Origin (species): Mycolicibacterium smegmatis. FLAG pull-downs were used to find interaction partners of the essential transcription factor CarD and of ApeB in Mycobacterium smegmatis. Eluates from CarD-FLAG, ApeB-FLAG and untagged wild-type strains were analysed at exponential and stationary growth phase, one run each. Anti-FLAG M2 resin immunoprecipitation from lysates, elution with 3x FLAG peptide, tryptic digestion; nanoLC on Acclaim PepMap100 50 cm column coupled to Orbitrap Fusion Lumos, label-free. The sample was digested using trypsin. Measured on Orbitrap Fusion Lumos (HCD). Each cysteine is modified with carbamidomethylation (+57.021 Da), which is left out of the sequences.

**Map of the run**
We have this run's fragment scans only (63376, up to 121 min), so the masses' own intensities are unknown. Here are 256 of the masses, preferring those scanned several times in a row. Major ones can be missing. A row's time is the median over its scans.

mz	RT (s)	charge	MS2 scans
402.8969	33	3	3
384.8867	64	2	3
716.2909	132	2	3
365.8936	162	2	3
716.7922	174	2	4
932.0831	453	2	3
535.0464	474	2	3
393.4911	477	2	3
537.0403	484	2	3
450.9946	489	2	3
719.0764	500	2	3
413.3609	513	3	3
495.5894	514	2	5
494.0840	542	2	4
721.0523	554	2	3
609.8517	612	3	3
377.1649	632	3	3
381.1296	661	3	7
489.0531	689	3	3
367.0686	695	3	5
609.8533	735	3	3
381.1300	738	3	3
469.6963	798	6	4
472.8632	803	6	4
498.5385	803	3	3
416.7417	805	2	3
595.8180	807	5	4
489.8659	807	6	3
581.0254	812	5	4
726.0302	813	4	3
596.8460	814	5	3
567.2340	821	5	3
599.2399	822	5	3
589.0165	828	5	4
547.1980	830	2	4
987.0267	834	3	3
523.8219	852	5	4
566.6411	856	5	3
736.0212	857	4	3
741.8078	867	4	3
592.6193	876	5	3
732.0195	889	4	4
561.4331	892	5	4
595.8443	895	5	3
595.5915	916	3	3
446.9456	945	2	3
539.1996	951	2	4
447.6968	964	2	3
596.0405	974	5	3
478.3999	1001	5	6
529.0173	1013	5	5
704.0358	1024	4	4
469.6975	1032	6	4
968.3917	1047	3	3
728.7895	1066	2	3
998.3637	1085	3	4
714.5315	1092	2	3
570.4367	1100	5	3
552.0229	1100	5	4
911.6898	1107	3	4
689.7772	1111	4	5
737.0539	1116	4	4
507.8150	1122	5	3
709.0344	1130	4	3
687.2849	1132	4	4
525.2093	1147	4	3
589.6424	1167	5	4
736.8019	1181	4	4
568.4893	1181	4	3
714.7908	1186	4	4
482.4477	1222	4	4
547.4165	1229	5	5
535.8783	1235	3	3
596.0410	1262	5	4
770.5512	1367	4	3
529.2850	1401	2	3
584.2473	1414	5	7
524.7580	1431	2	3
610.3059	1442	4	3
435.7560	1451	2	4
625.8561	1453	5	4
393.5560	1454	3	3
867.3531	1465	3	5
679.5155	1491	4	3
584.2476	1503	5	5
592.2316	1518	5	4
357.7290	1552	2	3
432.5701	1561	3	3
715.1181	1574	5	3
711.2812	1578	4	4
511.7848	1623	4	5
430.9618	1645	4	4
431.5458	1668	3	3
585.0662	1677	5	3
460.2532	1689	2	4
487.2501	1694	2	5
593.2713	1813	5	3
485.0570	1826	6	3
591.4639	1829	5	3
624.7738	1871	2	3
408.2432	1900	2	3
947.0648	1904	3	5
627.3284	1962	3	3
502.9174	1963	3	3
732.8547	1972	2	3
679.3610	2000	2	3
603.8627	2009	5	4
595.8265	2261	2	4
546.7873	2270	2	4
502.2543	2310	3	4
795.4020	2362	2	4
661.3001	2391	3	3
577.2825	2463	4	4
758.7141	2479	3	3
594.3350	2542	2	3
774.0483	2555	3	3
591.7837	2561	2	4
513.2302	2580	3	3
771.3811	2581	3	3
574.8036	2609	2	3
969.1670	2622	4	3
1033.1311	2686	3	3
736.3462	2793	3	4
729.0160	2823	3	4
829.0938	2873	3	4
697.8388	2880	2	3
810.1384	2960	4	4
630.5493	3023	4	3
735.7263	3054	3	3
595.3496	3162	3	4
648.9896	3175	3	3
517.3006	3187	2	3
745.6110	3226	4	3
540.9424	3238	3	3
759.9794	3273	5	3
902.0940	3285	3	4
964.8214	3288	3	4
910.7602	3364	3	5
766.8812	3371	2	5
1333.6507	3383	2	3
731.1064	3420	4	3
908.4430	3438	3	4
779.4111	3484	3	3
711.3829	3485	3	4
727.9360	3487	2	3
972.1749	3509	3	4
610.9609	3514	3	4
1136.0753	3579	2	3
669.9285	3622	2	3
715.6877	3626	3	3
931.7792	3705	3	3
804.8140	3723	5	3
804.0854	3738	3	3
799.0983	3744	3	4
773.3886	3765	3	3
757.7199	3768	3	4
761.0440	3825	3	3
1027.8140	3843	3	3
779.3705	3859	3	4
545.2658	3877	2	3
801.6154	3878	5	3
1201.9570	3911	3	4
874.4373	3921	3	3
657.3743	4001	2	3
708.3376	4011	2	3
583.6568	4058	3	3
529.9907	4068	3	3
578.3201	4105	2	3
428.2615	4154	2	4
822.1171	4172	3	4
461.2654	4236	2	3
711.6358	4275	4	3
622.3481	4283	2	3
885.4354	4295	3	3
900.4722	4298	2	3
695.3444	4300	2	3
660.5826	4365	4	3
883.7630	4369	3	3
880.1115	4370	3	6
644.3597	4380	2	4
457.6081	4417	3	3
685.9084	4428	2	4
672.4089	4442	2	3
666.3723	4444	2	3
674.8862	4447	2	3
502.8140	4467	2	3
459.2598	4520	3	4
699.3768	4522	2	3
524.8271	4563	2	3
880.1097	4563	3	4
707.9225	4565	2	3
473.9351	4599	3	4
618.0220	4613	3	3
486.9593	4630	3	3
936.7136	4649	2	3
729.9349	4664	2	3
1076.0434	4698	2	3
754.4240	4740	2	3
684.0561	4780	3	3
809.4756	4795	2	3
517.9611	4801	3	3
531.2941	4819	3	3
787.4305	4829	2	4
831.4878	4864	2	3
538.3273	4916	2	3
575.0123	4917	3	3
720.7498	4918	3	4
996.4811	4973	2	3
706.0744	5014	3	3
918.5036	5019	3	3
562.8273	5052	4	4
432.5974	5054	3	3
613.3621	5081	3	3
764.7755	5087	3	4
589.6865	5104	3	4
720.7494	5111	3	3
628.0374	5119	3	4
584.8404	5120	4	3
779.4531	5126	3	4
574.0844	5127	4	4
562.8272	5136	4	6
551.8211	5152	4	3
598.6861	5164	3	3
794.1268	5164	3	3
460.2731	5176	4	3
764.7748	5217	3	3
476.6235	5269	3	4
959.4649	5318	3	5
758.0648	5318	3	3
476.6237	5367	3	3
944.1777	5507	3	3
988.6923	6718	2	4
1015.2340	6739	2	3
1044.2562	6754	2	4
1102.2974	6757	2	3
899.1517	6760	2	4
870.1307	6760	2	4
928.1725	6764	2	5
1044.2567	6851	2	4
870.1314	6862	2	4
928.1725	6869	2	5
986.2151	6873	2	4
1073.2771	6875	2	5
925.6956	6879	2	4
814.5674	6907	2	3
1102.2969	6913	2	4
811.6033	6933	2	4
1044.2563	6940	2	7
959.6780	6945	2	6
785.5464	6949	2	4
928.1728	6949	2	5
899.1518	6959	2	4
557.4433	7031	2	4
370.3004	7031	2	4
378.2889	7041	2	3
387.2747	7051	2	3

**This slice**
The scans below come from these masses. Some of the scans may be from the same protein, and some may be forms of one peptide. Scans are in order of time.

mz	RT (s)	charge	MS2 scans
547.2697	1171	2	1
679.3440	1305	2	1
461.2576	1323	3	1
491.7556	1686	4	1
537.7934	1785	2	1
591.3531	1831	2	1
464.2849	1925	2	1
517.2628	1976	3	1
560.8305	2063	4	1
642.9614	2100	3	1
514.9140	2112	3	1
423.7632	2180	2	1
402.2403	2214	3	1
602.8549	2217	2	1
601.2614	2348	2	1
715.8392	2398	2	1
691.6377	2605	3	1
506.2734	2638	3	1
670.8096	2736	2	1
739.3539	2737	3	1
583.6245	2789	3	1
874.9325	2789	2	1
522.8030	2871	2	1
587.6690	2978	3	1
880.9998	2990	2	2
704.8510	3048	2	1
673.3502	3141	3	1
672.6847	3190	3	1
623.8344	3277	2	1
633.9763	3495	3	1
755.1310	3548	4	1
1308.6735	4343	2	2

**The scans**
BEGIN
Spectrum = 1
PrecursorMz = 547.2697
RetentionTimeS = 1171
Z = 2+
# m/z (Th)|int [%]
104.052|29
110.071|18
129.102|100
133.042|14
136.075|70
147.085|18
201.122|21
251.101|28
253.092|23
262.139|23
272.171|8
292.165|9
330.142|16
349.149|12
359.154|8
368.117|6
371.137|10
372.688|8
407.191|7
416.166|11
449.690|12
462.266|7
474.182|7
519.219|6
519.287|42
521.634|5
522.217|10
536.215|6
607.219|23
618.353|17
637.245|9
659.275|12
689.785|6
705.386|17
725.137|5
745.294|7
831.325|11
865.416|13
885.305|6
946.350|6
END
Fragment matches:
  462.266 y4
  519.287 y5
  618.353 y6
  705.386 y7
  865.416 y8
  371.137 b3-H2O
  201.122 a2
  133.042 C(cam) immonium
Possible sequences:
1. EVCSVGSSLR (0.99)

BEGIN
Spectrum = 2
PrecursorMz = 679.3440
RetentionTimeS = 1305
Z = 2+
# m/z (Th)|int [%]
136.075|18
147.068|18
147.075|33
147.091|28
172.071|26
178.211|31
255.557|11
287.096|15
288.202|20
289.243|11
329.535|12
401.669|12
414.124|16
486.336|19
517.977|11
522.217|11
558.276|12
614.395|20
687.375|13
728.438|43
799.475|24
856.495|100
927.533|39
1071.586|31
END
Fragment matches:
  288.202 y2
  486.336 y4
  614.395 y6
  728.438 y7
  799.475 y8
  856.495 y9
  927.533 y10
  1071.586 y12
  172.071 b2
  287.096 b3
  414.124 b5-NH3
Possible sequences:
1. NGDGSAGANGAVVLR (0.99)

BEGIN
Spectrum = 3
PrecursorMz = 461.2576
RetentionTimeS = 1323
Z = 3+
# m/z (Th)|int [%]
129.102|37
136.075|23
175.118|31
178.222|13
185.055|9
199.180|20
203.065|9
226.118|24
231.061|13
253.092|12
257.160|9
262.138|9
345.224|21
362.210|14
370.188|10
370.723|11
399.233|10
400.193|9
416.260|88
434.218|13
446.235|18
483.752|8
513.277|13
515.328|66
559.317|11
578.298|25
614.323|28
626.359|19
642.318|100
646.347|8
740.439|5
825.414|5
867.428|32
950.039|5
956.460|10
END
Fragment matches:
  175.118 y1
  345.224 y3
  416.260 y4
  515.328 y5
  740.439 y7
  370.723 y7++
  400.193 b4
  513.277 b5
  642.318 b6
  370.188 b7++
  867.428 b8
  434.218 b8++
  483.752 b9++
  257.160 y2-NH3
  399.233 y4-NH3
  626.359 y6-NH3
  362.210 y7-NH3++
  614.323 a6
  226.118 PQ internal
Possible sequences:
1. GADRLEPQVAAVR (0.99)

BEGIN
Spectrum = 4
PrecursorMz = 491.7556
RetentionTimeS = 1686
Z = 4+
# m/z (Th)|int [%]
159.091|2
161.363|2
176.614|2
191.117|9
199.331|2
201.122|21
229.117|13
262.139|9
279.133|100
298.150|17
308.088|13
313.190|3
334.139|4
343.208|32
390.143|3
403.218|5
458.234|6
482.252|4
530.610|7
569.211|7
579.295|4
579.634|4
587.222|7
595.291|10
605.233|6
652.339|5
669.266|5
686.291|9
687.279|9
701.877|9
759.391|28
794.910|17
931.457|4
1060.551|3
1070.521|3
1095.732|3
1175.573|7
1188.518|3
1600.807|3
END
Fragment matches:
  343.208 y3
  458.234 y4
  595.291 y5
  298.150 y5++
  403.218 y7++
  482.252 y9++
  1060.551 y10
  652.339 y12++
  701.877 y13++
  759.391 y14++
  794.910 y15++
  579.295 y16+++
  229.117 b2
  201.122 a2
  334.139 FAD internal
  579.634 y16+++ M+1
Possible sequences:
1. VEFADVSRPGTPLHDPAR (0.99)

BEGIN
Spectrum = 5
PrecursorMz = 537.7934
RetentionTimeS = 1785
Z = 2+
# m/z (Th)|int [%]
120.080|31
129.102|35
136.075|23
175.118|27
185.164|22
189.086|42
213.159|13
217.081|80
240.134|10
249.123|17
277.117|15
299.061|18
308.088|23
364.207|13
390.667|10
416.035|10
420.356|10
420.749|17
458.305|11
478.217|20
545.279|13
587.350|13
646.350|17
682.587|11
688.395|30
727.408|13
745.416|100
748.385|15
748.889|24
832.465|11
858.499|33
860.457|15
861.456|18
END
Fragment matches:
  175.118 y1
  458.305 y4
  587.350 y5
  688.395 y6
  745.416 y7
  858.499 y8
  217.081 b2
  727.408 y7-H2O
  364.207 y7-H2O++
  420.749 y8-H2O++
  189.086 a2
Possible sequences:
1. SEIGTELAVR (0.99)

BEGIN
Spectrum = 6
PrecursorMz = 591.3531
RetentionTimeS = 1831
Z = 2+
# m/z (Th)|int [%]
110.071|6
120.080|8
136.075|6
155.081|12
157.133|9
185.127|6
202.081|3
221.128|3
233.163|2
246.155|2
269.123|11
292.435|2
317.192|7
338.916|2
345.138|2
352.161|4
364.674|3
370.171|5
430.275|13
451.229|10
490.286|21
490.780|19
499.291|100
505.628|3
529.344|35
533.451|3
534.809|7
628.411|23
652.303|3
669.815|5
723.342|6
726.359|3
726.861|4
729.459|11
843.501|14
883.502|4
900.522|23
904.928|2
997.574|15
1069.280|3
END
Fragment matches:
  246.155 y2
  317.192 y3
  430.275 y4
  529.344 y5
  628.411 y6
  729.459 y7
  843.501 y8
  900.522 y9
  997.574 y10
  499.291 y10++
  534.809 y11++
  185.127 b2
  883.502 y9-NH3
  490.286 y10-H2O++
  490.780 y10-NH3++
  157.133 a2
  155.081 PG internal
  269.123 PGN internal
  370.171 PGNT internal
Possible sequences:
1. LAPGNTVVLAAR (0.99)

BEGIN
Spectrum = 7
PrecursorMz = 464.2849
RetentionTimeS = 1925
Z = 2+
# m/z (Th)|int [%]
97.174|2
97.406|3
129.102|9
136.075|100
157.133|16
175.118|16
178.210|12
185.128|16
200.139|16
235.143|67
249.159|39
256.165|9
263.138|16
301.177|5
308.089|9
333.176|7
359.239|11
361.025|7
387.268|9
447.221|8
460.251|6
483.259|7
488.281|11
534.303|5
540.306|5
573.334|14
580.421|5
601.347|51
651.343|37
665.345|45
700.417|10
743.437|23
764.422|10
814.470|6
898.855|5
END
Fragment matches:
  175.118 y1
  460.251 y4
  573.334 y5
  743.437 y7
  814.470 y8
  185.128 b2
  256.165 b3
  157.133 a2
Possible sequences:
1. LAAVLEGVR (0.99)

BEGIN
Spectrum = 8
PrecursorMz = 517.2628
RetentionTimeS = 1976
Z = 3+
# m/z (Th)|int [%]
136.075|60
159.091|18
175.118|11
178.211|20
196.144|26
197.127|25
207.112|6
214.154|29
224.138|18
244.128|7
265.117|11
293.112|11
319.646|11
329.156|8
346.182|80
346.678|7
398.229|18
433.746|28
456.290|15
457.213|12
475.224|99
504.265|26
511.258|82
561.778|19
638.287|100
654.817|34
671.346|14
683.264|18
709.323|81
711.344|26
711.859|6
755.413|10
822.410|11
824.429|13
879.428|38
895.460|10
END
Fragment matches:
  175.118 y1
  346.182 y3
  475.224 y4
  638.287 y5
  319.646 y5++
  709.323 y6
  822.410 y7
  879.428 y8
  504.265 y9++
  561.778 y10++
  654.817 y11++
  671.346 b5
  329.156 y3-NH3
  457.213 y4-H2O
  224.138 b2-H2O
  711.344 b6-NH3
  824.429 b7-NH3
  895.460 b8-NH3
  214.154 a2
  511.258 prec-H2O+++
  244.128 DK internal
  265.117 YE-CO internal
  293.112 YE internal
  136.075 Y immonium
  159.091 W immonium
Possible sequences:
1. QLWDKGLAYEGNR (0.99)

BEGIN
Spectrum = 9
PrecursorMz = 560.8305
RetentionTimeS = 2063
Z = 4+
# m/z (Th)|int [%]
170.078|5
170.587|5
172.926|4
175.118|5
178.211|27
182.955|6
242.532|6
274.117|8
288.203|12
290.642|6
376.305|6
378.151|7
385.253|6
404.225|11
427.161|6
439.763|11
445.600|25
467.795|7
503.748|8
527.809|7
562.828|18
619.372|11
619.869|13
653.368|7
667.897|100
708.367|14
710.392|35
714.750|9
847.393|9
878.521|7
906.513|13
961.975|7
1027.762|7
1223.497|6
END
Fragment matches:
  175.118 y1
  288.203 y2
  562.828 y10++
  619.372 y11++
  667.897 y12++
  445.600 y12+++
  653.368 b7
  710.392 b8
  404.225 b9++
  906.513 b10
  878.521 a10
  619.869 y11++ M+1
Possible sequences:
1. VGARPATGPVPLALAQRPAELR (0.90)

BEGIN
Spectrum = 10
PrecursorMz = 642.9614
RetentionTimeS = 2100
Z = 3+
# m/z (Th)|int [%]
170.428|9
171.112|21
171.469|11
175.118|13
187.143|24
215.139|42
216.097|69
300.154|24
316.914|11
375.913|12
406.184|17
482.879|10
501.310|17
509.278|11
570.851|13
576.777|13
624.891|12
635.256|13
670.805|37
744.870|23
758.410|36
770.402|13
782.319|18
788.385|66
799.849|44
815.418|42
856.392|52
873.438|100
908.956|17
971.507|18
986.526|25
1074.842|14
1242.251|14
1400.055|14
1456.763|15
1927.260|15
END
Fragment matches:
  175.118 y1
  406.184 y3
  635.256 y5
  782.319 y6
  576.777 y9++
  670.805 y11++
  799.849 y13++
  856.392 y14++
  216.097 b2
Possible sequences:
1. SQIEEMGIEKFNDACR (0.99)
Probably co-isolated: VAELDQELAAAR, 2+, precursor 643.34. Ions: b2 171.112, b3 300.154, y5 501.310, y7 758.410, y8 873.438, y9 986.526

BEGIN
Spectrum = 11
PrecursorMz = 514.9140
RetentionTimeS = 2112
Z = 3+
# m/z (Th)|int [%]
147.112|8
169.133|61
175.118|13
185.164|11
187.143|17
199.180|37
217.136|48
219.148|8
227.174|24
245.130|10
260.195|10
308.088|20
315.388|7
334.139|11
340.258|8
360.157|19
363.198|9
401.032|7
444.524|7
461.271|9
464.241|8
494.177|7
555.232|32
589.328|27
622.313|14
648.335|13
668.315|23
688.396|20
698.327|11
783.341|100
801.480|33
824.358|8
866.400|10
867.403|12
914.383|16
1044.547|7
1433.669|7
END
Fragment matches:
  147.112 y1
  260.195 y2
  648.335 y5
  698.327 y11++
  824.358 b6
Possible sequences:
1. FDRFEEACEVLK (0.90)
Probably co-isolated: ADFVGAIDQGTTSTR, 3+, precursor 513.59. Ions: y1 175.118, b3 334.139, y3 363.198, y4 464.241, y6 622.313

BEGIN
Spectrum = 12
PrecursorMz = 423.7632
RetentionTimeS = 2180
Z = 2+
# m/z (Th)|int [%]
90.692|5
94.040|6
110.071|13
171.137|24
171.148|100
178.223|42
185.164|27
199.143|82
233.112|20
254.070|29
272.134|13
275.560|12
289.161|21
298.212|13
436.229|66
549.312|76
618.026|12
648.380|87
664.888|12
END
Fragment matches:
  289.161 y3
  436.229 y4
  549.312 y5
  648.380 y6
  199.143 b2
  298.212 b3
  272.134 y3-NH3
  171.148 a2
Possible sequences:
1. VVVIFGGR (0.99)

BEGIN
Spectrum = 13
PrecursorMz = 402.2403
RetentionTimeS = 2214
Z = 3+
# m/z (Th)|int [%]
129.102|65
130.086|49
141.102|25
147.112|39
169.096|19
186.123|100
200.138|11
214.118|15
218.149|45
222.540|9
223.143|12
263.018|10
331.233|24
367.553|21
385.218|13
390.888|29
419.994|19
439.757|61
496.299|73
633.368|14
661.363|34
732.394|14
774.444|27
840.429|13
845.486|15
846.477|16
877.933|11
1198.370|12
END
Fragment matches:
  147.112 y1
  218.149 y2
  331.233 y3
  439.757 y7++
  496.299 y8++
  214.118 b2
  129.102 y1-H2O
  130.086 y1-NH3
  200.138 y2-H2O
  186.123 a2
  385.218 LDR internal
Possible sequences:
1. NVLDRYILAK (0.99)

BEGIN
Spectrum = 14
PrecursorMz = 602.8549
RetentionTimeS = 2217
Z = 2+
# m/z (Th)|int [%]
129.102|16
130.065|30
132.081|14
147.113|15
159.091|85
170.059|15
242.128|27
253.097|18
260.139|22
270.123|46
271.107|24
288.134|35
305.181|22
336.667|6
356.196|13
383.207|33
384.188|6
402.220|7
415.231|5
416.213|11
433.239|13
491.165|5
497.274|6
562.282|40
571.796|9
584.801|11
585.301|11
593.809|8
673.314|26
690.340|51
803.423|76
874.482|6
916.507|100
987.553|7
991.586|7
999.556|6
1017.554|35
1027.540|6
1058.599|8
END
Fragment matches:
  147.113 y1
  991.586 y8
  874.482 b7
  987.553 b8
  1058.599 b9
  129.102 y1-H2O
Possible sequences:
1. NVLDRYILAK (0.90)

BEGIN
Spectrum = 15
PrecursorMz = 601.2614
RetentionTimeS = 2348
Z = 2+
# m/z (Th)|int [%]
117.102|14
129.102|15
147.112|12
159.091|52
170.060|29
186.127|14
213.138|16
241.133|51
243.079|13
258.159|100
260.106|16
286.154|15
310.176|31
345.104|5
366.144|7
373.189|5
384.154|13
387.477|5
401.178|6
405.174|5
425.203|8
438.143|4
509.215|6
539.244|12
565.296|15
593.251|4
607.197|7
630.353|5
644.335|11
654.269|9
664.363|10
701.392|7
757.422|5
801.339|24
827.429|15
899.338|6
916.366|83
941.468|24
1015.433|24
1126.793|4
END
Fragment matches:
  147.112 y1
  310.176 y2
  425.203 y3
  539.244 y4
  654.269 y5
  801.339 y6
  916.366 y7
  1015.433 y8
  286.154 b2
  401.178 b3
  129.102 y1-H2O
  899.338 y7-NH3
  258.159 a2
  373.189 a3
  345.104 DND internal
  159.091 W immonium
Possible sequences:
1. WVDFDNDYK (0.99)

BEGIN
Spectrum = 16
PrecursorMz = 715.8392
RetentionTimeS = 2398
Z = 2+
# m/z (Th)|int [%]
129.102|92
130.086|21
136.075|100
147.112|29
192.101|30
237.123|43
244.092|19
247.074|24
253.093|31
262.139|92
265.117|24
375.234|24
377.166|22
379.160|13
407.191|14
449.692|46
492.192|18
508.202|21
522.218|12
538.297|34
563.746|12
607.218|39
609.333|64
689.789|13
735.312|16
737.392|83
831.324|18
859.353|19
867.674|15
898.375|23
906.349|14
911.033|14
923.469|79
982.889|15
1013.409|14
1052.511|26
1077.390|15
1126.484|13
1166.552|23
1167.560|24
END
Fragment matches:
  375.234 y3
  538.297 y4
  609.333 y5
  737.392 y6
  923.469 y7
  1052.511 y8
  1166.552 y9
  265.117 b2
  379.160 b3
  508.202 b4
  237.123 a2
  244.092 NE internal
  136.075 Y immonium
  1167.560 y9 M+1
Possible sequences:
1. YTNEWQAYVTR (0.99)

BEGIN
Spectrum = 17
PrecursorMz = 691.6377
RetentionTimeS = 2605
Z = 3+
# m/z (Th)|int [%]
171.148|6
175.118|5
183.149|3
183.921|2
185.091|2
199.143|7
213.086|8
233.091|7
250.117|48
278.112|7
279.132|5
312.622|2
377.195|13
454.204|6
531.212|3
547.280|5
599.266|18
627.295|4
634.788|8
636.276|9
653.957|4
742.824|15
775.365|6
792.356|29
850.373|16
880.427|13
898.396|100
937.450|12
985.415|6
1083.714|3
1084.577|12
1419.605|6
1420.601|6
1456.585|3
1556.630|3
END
Fragment matches:
  175.118 y1
  377.195 y3
  636.276 y6
  454.204 y8++
  634.788 y11++
  742.824 y13++
  792.356 y14++
  898.396 y16++
  599.266 y16+++
  278.112 b2
  1419.605 b12-H2O
  1420.601 b12-NH3
  250.117 a2
  185.091 PD-CO internal
  213.086 PD internal
  627.295 PDVSEV internal
Possible sequences:
1. NYPDVSEVFDRDGSDAMR (0.90)

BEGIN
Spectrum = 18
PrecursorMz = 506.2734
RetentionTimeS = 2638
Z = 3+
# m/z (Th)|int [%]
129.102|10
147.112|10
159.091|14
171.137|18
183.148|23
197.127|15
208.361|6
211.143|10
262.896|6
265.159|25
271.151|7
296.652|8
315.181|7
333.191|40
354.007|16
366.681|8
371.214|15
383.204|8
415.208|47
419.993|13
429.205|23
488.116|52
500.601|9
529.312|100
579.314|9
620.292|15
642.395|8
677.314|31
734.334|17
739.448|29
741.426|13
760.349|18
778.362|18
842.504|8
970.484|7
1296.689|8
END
Fragment matches:
  147.112 y1
  333.191 y2
  529.312 y4
  265.159 y4++
  642.395 y5
  739.448 y6
  271.151 b2
  620.292 b4
  677.314 b5
  778.362 b6
  129.102 y1-H2O
  315.181 y2-H2O
  760.349 b6-H2O
  429.205 b7-H2O++
  970.484 b8-H2O
  500.601 prec-NH3+++
  183.148 PI-CO internal
  197.127 PV internal
  211.143 PI internal
  383.204 PVW internal
  159.091 W immonium
Possible sequences:
1. NRYWGTPIPVWK (0.99)

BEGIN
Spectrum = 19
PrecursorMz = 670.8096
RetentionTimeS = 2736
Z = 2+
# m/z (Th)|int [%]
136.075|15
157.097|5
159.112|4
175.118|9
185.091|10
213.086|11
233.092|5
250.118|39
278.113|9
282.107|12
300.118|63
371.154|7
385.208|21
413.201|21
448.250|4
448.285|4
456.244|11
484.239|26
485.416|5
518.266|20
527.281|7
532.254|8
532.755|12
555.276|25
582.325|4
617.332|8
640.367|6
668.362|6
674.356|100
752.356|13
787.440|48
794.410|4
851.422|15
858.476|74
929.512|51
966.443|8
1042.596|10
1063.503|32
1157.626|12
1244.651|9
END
Against scan 17, this peptide measures about 732.29 Da lighter. Shared peaks include that scan's b2 and y1. Shifted by that mass, divided by the ion's charge: scan 17's y16++ to 532.254 (y9++ here).
Fragment matches:
  175.118 y1
  752.356 y6
  851.422 y7
  966.443 y8
  1063.503 y9
  532.254 y9++
  278.113 b2
  518.266 y4-H2O
  250.118 a2
  136.075 Y immonium
Possible sequences:
1. NYPDVSEVFDR (0.99)

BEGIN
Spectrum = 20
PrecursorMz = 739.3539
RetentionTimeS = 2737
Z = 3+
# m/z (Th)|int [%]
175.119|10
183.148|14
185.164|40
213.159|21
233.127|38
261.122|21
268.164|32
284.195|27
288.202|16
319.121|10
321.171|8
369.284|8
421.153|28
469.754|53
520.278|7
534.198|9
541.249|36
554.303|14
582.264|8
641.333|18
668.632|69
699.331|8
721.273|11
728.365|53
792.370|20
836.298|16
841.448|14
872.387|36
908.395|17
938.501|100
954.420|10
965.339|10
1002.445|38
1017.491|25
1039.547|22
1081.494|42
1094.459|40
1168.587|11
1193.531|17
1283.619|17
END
Fragment matches:
  175.119 y1
  288.202 y2
  554.303 y4
  641.333 y5
  321.171 y5++
  728.365 y6
  841.448 y7
  938.501 y8
  469.754 y8++
  1039.547 y9
  520.278 y9++
  1168.587 y10
  1283.619 y11
  699.331 y12++
  792.370 y13++
  872.387 y14++
  1002.445 y16++
  668.632 y16+++
  213.159 b2
  185.164 a2
  233.127 PY-CO internal
  261.122 PY internal
  421.153 PYC internal
  721.273 PYCWN internal
  836.298 PYCWND internal
Possible sequences:
1. VLPYCWNDETPLSSHELR (0.99)

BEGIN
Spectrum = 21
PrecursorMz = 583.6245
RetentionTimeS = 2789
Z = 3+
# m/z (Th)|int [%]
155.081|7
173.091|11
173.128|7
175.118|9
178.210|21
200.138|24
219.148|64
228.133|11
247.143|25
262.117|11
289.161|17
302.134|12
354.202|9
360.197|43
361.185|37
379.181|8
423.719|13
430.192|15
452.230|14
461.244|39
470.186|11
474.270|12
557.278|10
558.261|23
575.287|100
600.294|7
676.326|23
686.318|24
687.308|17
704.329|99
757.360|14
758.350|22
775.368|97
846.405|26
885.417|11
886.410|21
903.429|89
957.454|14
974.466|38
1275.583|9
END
Fragment matches:
  175.118 y1
  289.161 y2
  360.197 y3
  461.244 y4
  575.287 y5
  704.329 y6
  775.368 y7
  846.405 y8
  903.429 y9
  974.466 y10
  1275.583 y13
  247.143 b2
  361.185 b3
  474.270 b4
  676.326 b6
  557.278 y5-H2O
  558.261 y5-NH3
  686.318 y6-H2O
  687.308 y6-NH3
  757.360 y7-H2O
  379.181 y7-H2O++
  885.417 y9-H2O
  219.148 a2
  155.081 TA-H2O internal
  173.091 TA internal
  200.138 NI-CO internal
  228.133 NI internal
  262.117 FN internal
  302.134 SDV internal
  430.192 NISD internal
Possible sequences:
1. VFNISDVAGAAENTANR (0.99)

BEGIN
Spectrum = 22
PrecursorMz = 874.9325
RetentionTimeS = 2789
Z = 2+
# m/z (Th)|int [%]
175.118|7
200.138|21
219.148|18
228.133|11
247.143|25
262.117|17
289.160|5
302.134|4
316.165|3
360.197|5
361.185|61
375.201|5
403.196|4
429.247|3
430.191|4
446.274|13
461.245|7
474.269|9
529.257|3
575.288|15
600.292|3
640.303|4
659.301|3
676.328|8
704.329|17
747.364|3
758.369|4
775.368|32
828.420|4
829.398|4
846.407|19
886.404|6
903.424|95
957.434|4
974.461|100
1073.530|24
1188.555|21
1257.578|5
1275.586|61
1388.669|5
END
The same neutral mass as scan 21, in a different charge state and at about the same time. The peaks in common include scan 21's y4, y5, y6, y7, y8, y9, y10 and y13.
Fragment matches:
  175.118 y1
  289.160 y2
  360.197 y3
  461.245 y4
  575.288 y5
  704.329 y6
  775.368 y7
  846.407 y8
  903.424 y9
  974.461 y10
  1073.530 y11
  1188.555 y12
  1275.586 y13
  1388.669 y14
  247.143 b2
  361.185 b3
  474.269 b4
  676.328 b6
  886.404 y9-NH3
  957.434 y10-NH3
  1257.578 y13-H2O
  659.301 b6-NH3
  758.369 b7-NH3
  828.420 b8-H2O
  829.398 b8-NH3
  219.148 a2
  446.274 a4
  200.138 NI-CO internal
  228.133 NI internal
  262.117 FN internal
  302.134 SDV internal
  375.201 FNI internal
  430.191 NISD internal
Possible sequences:
1. VFNISDVAGAAENTANR (0.99)

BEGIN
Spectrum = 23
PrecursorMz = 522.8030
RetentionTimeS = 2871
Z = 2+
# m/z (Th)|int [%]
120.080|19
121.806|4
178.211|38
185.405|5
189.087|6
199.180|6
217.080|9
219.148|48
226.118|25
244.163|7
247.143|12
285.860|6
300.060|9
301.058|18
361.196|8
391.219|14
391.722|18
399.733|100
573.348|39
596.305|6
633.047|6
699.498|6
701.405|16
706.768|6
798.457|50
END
Fragment matches:
  361.196 y2
  573.348 y4
  701.405 y5
  798.457 y6
  399.733 y6++
  247.143 b2
  391.219 y6-NH3++
  219.148 a2
  226.118 PQ internal
  120.080 F immonium
Possible sequences:
1. FVPQVLWR (0.99)

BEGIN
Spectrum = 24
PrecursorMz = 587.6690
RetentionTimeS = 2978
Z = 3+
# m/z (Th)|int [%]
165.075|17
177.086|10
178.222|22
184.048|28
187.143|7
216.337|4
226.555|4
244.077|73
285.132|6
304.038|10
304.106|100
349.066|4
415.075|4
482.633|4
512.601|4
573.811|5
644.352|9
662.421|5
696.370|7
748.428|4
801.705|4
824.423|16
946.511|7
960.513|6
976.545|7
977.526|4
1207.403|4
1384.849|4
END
Fragment matches:
  177.086 y2
  696.370 b6
  824.423 b7
  644.352 b12++
Possible sequences:
1. RPELAEQPPGVIVVVTG (0.90)

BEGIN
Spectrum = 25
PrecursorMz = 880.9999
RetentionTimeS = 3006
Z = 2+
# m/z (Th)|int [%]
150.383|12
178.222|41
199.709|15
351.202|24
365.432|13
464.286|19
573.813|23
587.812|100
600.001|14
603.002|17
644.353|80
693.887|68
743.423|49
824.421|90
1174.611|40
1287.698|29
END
Fragment matches:
  824.421 b7
  1174.611 b11
  587.812 b11++
  1287.698 b12
  644.353 b12++
  693.887 b13++
  743.423 b14++
  351.202 PPGV internal
  464.286 PPGVI internal
Possible sequences:
1. RPELAEQPPGVIVVVTG (0.90)

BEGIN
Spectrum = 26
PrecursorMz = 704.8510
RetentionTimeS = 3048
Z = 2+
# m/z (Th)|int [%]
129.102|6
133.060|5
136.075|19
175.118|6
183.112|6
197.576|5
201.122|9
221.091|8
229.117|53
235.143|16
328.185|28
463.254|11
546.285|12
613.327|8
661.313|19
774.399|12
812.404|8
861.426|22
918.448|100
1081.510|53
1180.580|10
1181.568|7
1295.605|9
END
Fragment matches:
  175.118 y1
  546.285 y4
  661.313 y5
  774.399 y6
  861.426 y7
  918.448 y8
  1081.510 y9
  1180.580 y10
  1295.605 y11
  229.117 b2
  328.185 b3
  201.122 a2
  221.091 YG internal
  136.075 Y immonium
Possible sequences:
1. IDVYGSLDELER (0.99)

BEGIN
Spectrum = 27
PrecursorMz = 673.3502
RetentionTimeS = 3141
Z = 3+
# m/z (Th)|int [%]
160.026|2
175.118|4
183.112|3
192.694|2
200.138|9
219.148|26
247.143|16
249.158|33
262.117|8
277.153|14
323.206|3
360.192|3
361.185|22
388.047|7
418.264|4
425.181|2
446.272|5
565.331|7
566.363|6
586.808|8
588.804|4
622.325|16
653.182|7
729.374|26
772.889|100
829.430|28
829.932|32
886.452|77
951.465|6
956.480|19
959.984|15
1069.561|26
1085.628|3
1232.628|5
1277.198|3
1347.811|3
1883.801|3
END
Compared with scan 21, this peptide measures about 269.18 Da heavier. The peaks in common include scan 21's b2, b3 and y1.
Fragment matches:
  175.118 y1
  586.808 y11++
  622.325 y12++
  729.374 y14++
  772.889 y15++
  829.430 y16++
  886.452 y17++
  959.984 y18++
  247.143 b2
  361.185 b3
  951.465 y18-NH3++
  956.480 b10-H2O
  219.148 a2
  262.117 FN internal
  829.932 y16++ M+1
Possible sequences:
1. VFNISDVAGAAENTANRLR (0.90)
Probably co-isolated: LYLNNYFSIAK, 2+, precursor 673.36. Ions: b2 277.153, y4 418.264, y5 565.331, y9 1069.561, y10 1232.628

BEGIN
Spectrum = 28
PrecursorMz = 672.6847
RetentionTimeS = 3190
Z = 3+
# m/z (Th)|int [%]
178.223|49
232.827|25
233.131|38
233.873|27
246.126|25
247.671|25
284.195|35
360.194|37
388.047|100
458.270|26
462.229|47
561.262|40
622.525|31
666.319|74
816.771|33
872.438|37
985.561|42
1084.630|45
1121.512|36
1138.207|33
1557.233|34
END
Fragment matches:
  462.229 y4
  666.319 y6
  1121.512 y11
  561.262 y11++
  284.195 b3
Possible sequences:
1. ALVLNLAAEPGETAGFSAER (0.60)
2. none of these (0.40)

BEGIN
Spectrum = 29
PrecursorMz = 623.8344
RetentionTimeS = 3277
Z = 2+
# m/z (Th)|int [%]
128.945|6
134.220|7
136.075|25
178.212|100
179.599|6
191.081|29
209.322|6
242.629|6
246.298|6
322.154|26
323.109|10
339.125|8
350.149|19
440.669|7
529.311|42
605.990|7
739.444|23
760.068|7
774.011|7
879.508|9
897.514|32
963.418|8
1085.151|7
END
Against scan 18, the neutral mass is about 270.14 Da lighter. The peaks in common include that scan's y4 and y6. Shifted by that mass: scan 18's b4 to 350.149 (b2 here).
Fragment matches:
  529.311 y4
  739.444 y6
  897.514 y8
  350.149 b2
  879.508 y8-H2O
  322.154 a2
  136.075 Y immonium
Possible sequences:
1. YWGTPIPVWK (0.90)

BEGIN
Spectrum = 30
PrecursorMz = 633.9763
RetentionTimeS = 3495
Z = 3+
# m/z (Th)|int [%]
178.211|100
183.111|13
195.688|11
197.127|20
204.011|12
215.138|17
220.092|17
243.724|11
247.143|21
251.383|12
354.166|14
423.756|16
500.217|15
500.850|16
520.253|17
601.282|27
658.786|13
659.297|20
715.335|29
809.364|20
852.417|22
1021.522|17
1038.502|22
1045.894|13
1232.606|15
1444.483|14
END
Fragment matches:
  852.417 y7
  1038.502 y8
  601.282 y9++
  658.786 y10++
  715.335 y11++
  520.253 y4-H2O
  354.166 b3-H2O
  215.138 a2
Possible sequences:
1. ELEVLDYWAKDDTFR (0.90)

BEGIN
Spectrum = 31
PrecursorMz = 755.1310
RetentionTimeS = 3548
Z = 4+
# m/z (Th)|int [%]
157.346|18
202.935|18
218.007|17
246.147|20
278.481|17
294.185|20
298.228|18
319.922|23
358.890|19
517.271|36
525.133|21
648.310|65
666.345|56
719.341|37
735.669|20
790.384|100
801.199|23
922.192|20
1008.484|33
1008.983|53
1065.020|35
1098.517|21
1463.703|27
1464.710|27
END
Fragment matches:
  517.271 y4
  648.310 y5
  719.341 y6
  790.384 y7
  1463.703 b13
  1008.484 b18++
  1065.020 b19++
  666.345 PKDPDL internal
  1008.983 b18++ M+1
  1464.710 b13 M+1
Possible sequences:
1. SVHLTDWPEADVLPKDPDLVAAMDQVR (0.90)

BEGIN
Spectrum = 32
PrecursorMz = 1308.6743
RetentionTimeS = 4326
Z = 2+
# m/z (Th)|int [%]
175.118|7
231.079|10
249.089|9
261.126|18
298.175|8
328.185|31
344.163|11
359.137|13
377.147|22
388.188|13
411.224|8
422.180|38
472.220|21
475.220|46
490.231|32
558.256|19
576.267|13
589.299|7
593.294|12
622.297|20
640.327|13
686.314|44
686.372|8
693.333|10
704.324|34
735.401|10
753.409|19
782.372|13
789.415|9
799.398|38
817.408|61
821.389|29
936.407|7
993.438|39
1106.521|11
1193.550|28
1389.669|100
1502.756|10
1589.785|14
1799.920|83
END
Fragment matches:
  175.118 y1
  704.324 b7
  1389.669 b13
  1502.756 b14
  686.314 b7-H2O
  799.398 b15-H2O++
  328.185 LDV internal
Possible sequences:
1. MSSPMVARSLDVDLLARELGNWR (0.60)
2. RPWHVRHNYLLDAIDHRFDR (0.10)
3. none of these (0.30)
More than one sequence is compatible with the scan.

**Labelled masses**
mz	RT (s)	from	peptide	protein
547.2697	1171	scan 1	EVCSVGSSLR	ileS
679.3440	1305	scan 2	NGDGSAGANGAVVLR	ileS
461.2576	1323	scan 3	GADRLEPQVAAVR	Short chain dehydrogenase (A0QZ32)
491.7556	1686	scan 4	VEFADVSRPGTPLHDPAR	Putative gluconeogenesis factor (I7G8D5)
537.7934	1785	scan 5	SEIGTELAVR	Short chain dehydrogenase (A0QZ32)
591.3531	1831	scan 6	LAPGNTVVLAAR	Short chain dehydrogenase (A0QZ32)
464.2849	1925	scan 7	LAAVLEGVR	Putative gluconeogenesis factor (I7G8D5)
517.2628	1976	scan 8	QLWDKGLAYEGNR	ileS
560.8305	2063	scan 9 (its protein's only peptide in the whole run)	VGARPATGPVPLALAQRPAELR	Aldo/keto reductase (I7GDX5) (rests on one peptide)
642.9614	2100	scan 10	SQIEEMGIEKFNDACR	ileS
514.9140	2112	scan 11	FDRFEEACEVLK	Luciferase-like protein (I7GFT1)
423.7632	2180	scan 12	VVVIFGGR	Short chain dehydrogenase (A0QZ32)
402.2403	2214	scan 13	NVLDRYILAK	ileS
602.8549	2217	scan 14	NVLDRYILAK	ileS
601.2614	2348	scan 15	WVDFDNDYK	ileS
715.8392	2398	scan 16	YTNEWQAYVTR	ileS
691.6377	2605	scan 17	NYPDVSEVFDRDGSDAMR	ileS
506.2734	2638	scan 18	NRYWGTPIPVWK	ileS
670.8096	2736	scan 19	NYPDVSEVFDR	ileS
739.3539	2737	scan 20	VLPYCWNDETPLSSHELR	ileS
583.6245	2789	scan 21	VFNISDVAGAAENTANR	Tuberculin related peptide (A0QQQ0)
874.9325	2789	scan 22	VFNISDVAGAAENTANR	Tuberculin related peptide (A0QQQ0)
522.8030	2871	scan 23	FVPQVLWR	Short chain dehydrogenase (A0QZ32)
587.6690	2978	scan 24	RPELAEQPPGVIVVVTG	Tuberculin related peptide (A0QQQ0)
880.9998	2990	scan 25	RPELAEQPPGVIVVVTG	Tuberculin related peptide (A0QQQ0)
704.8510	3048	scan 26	IDVYGSLDELER	ileS
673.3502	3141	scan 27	VFNISDVAGAAENTANRLR	Tuberculin related peptide (A0QQQ0)
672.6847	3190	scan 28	ALVLNLAAEPGETAGFSAER (uncertain)	Putative gluconeogenesis factor (I7G8D5), if the peptide is right
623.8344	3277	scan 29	YWGTPIPVWK	ileS
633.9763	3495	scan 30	ELEVLDYWAKDDTFR	ileS
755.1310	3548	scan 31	SVHLTDWPEADVLPKDPDLVAAMDQVR	ileS
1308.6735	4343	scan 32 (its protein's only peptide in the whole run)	MSSPMVARSLDVDLLARELGNWR (uncertain)	Transcriptional regulator, GntR family (I7FB13), if the peptide is right (rests on one peptide)

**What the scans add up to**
- Scans 1, 2, 8, 10, 13, 14, 15, 16, 17, 18, 19, 20, 26, 29, 30 and 31: 15 peptides of Isoleucine--tRNA ligase (ileS, A0QX46). These scans cover residues 16-30, 107-122, 128-138, 142-150, 166-196, 382-396, 467-478, 487-498, 625-642, 697-706 and 791-827 of its 1040 residues.
- Scans 3, 5, 6, 12 and 23: 5 peptides of Short chain dehydrogenase (MSMEG_3879, A0QZ32). These scans cover residues 11-53 and 241-248 of its 252 residues.
- Scans 4 and 7: 2 peptides of Putative gluconeogenesis factor (MSMEI_3002, I7G8D5). These scans cover residues 285-311 of its 354 residues. Scan 28 may belong here too.
- Scans 21, 22, 24, 25 and 27: 3 peptides of Tuberculin related peptide (MSMEG_0834, A0QQQ0). These scans cover residues 75-93 and 142-158 of its 158 residues.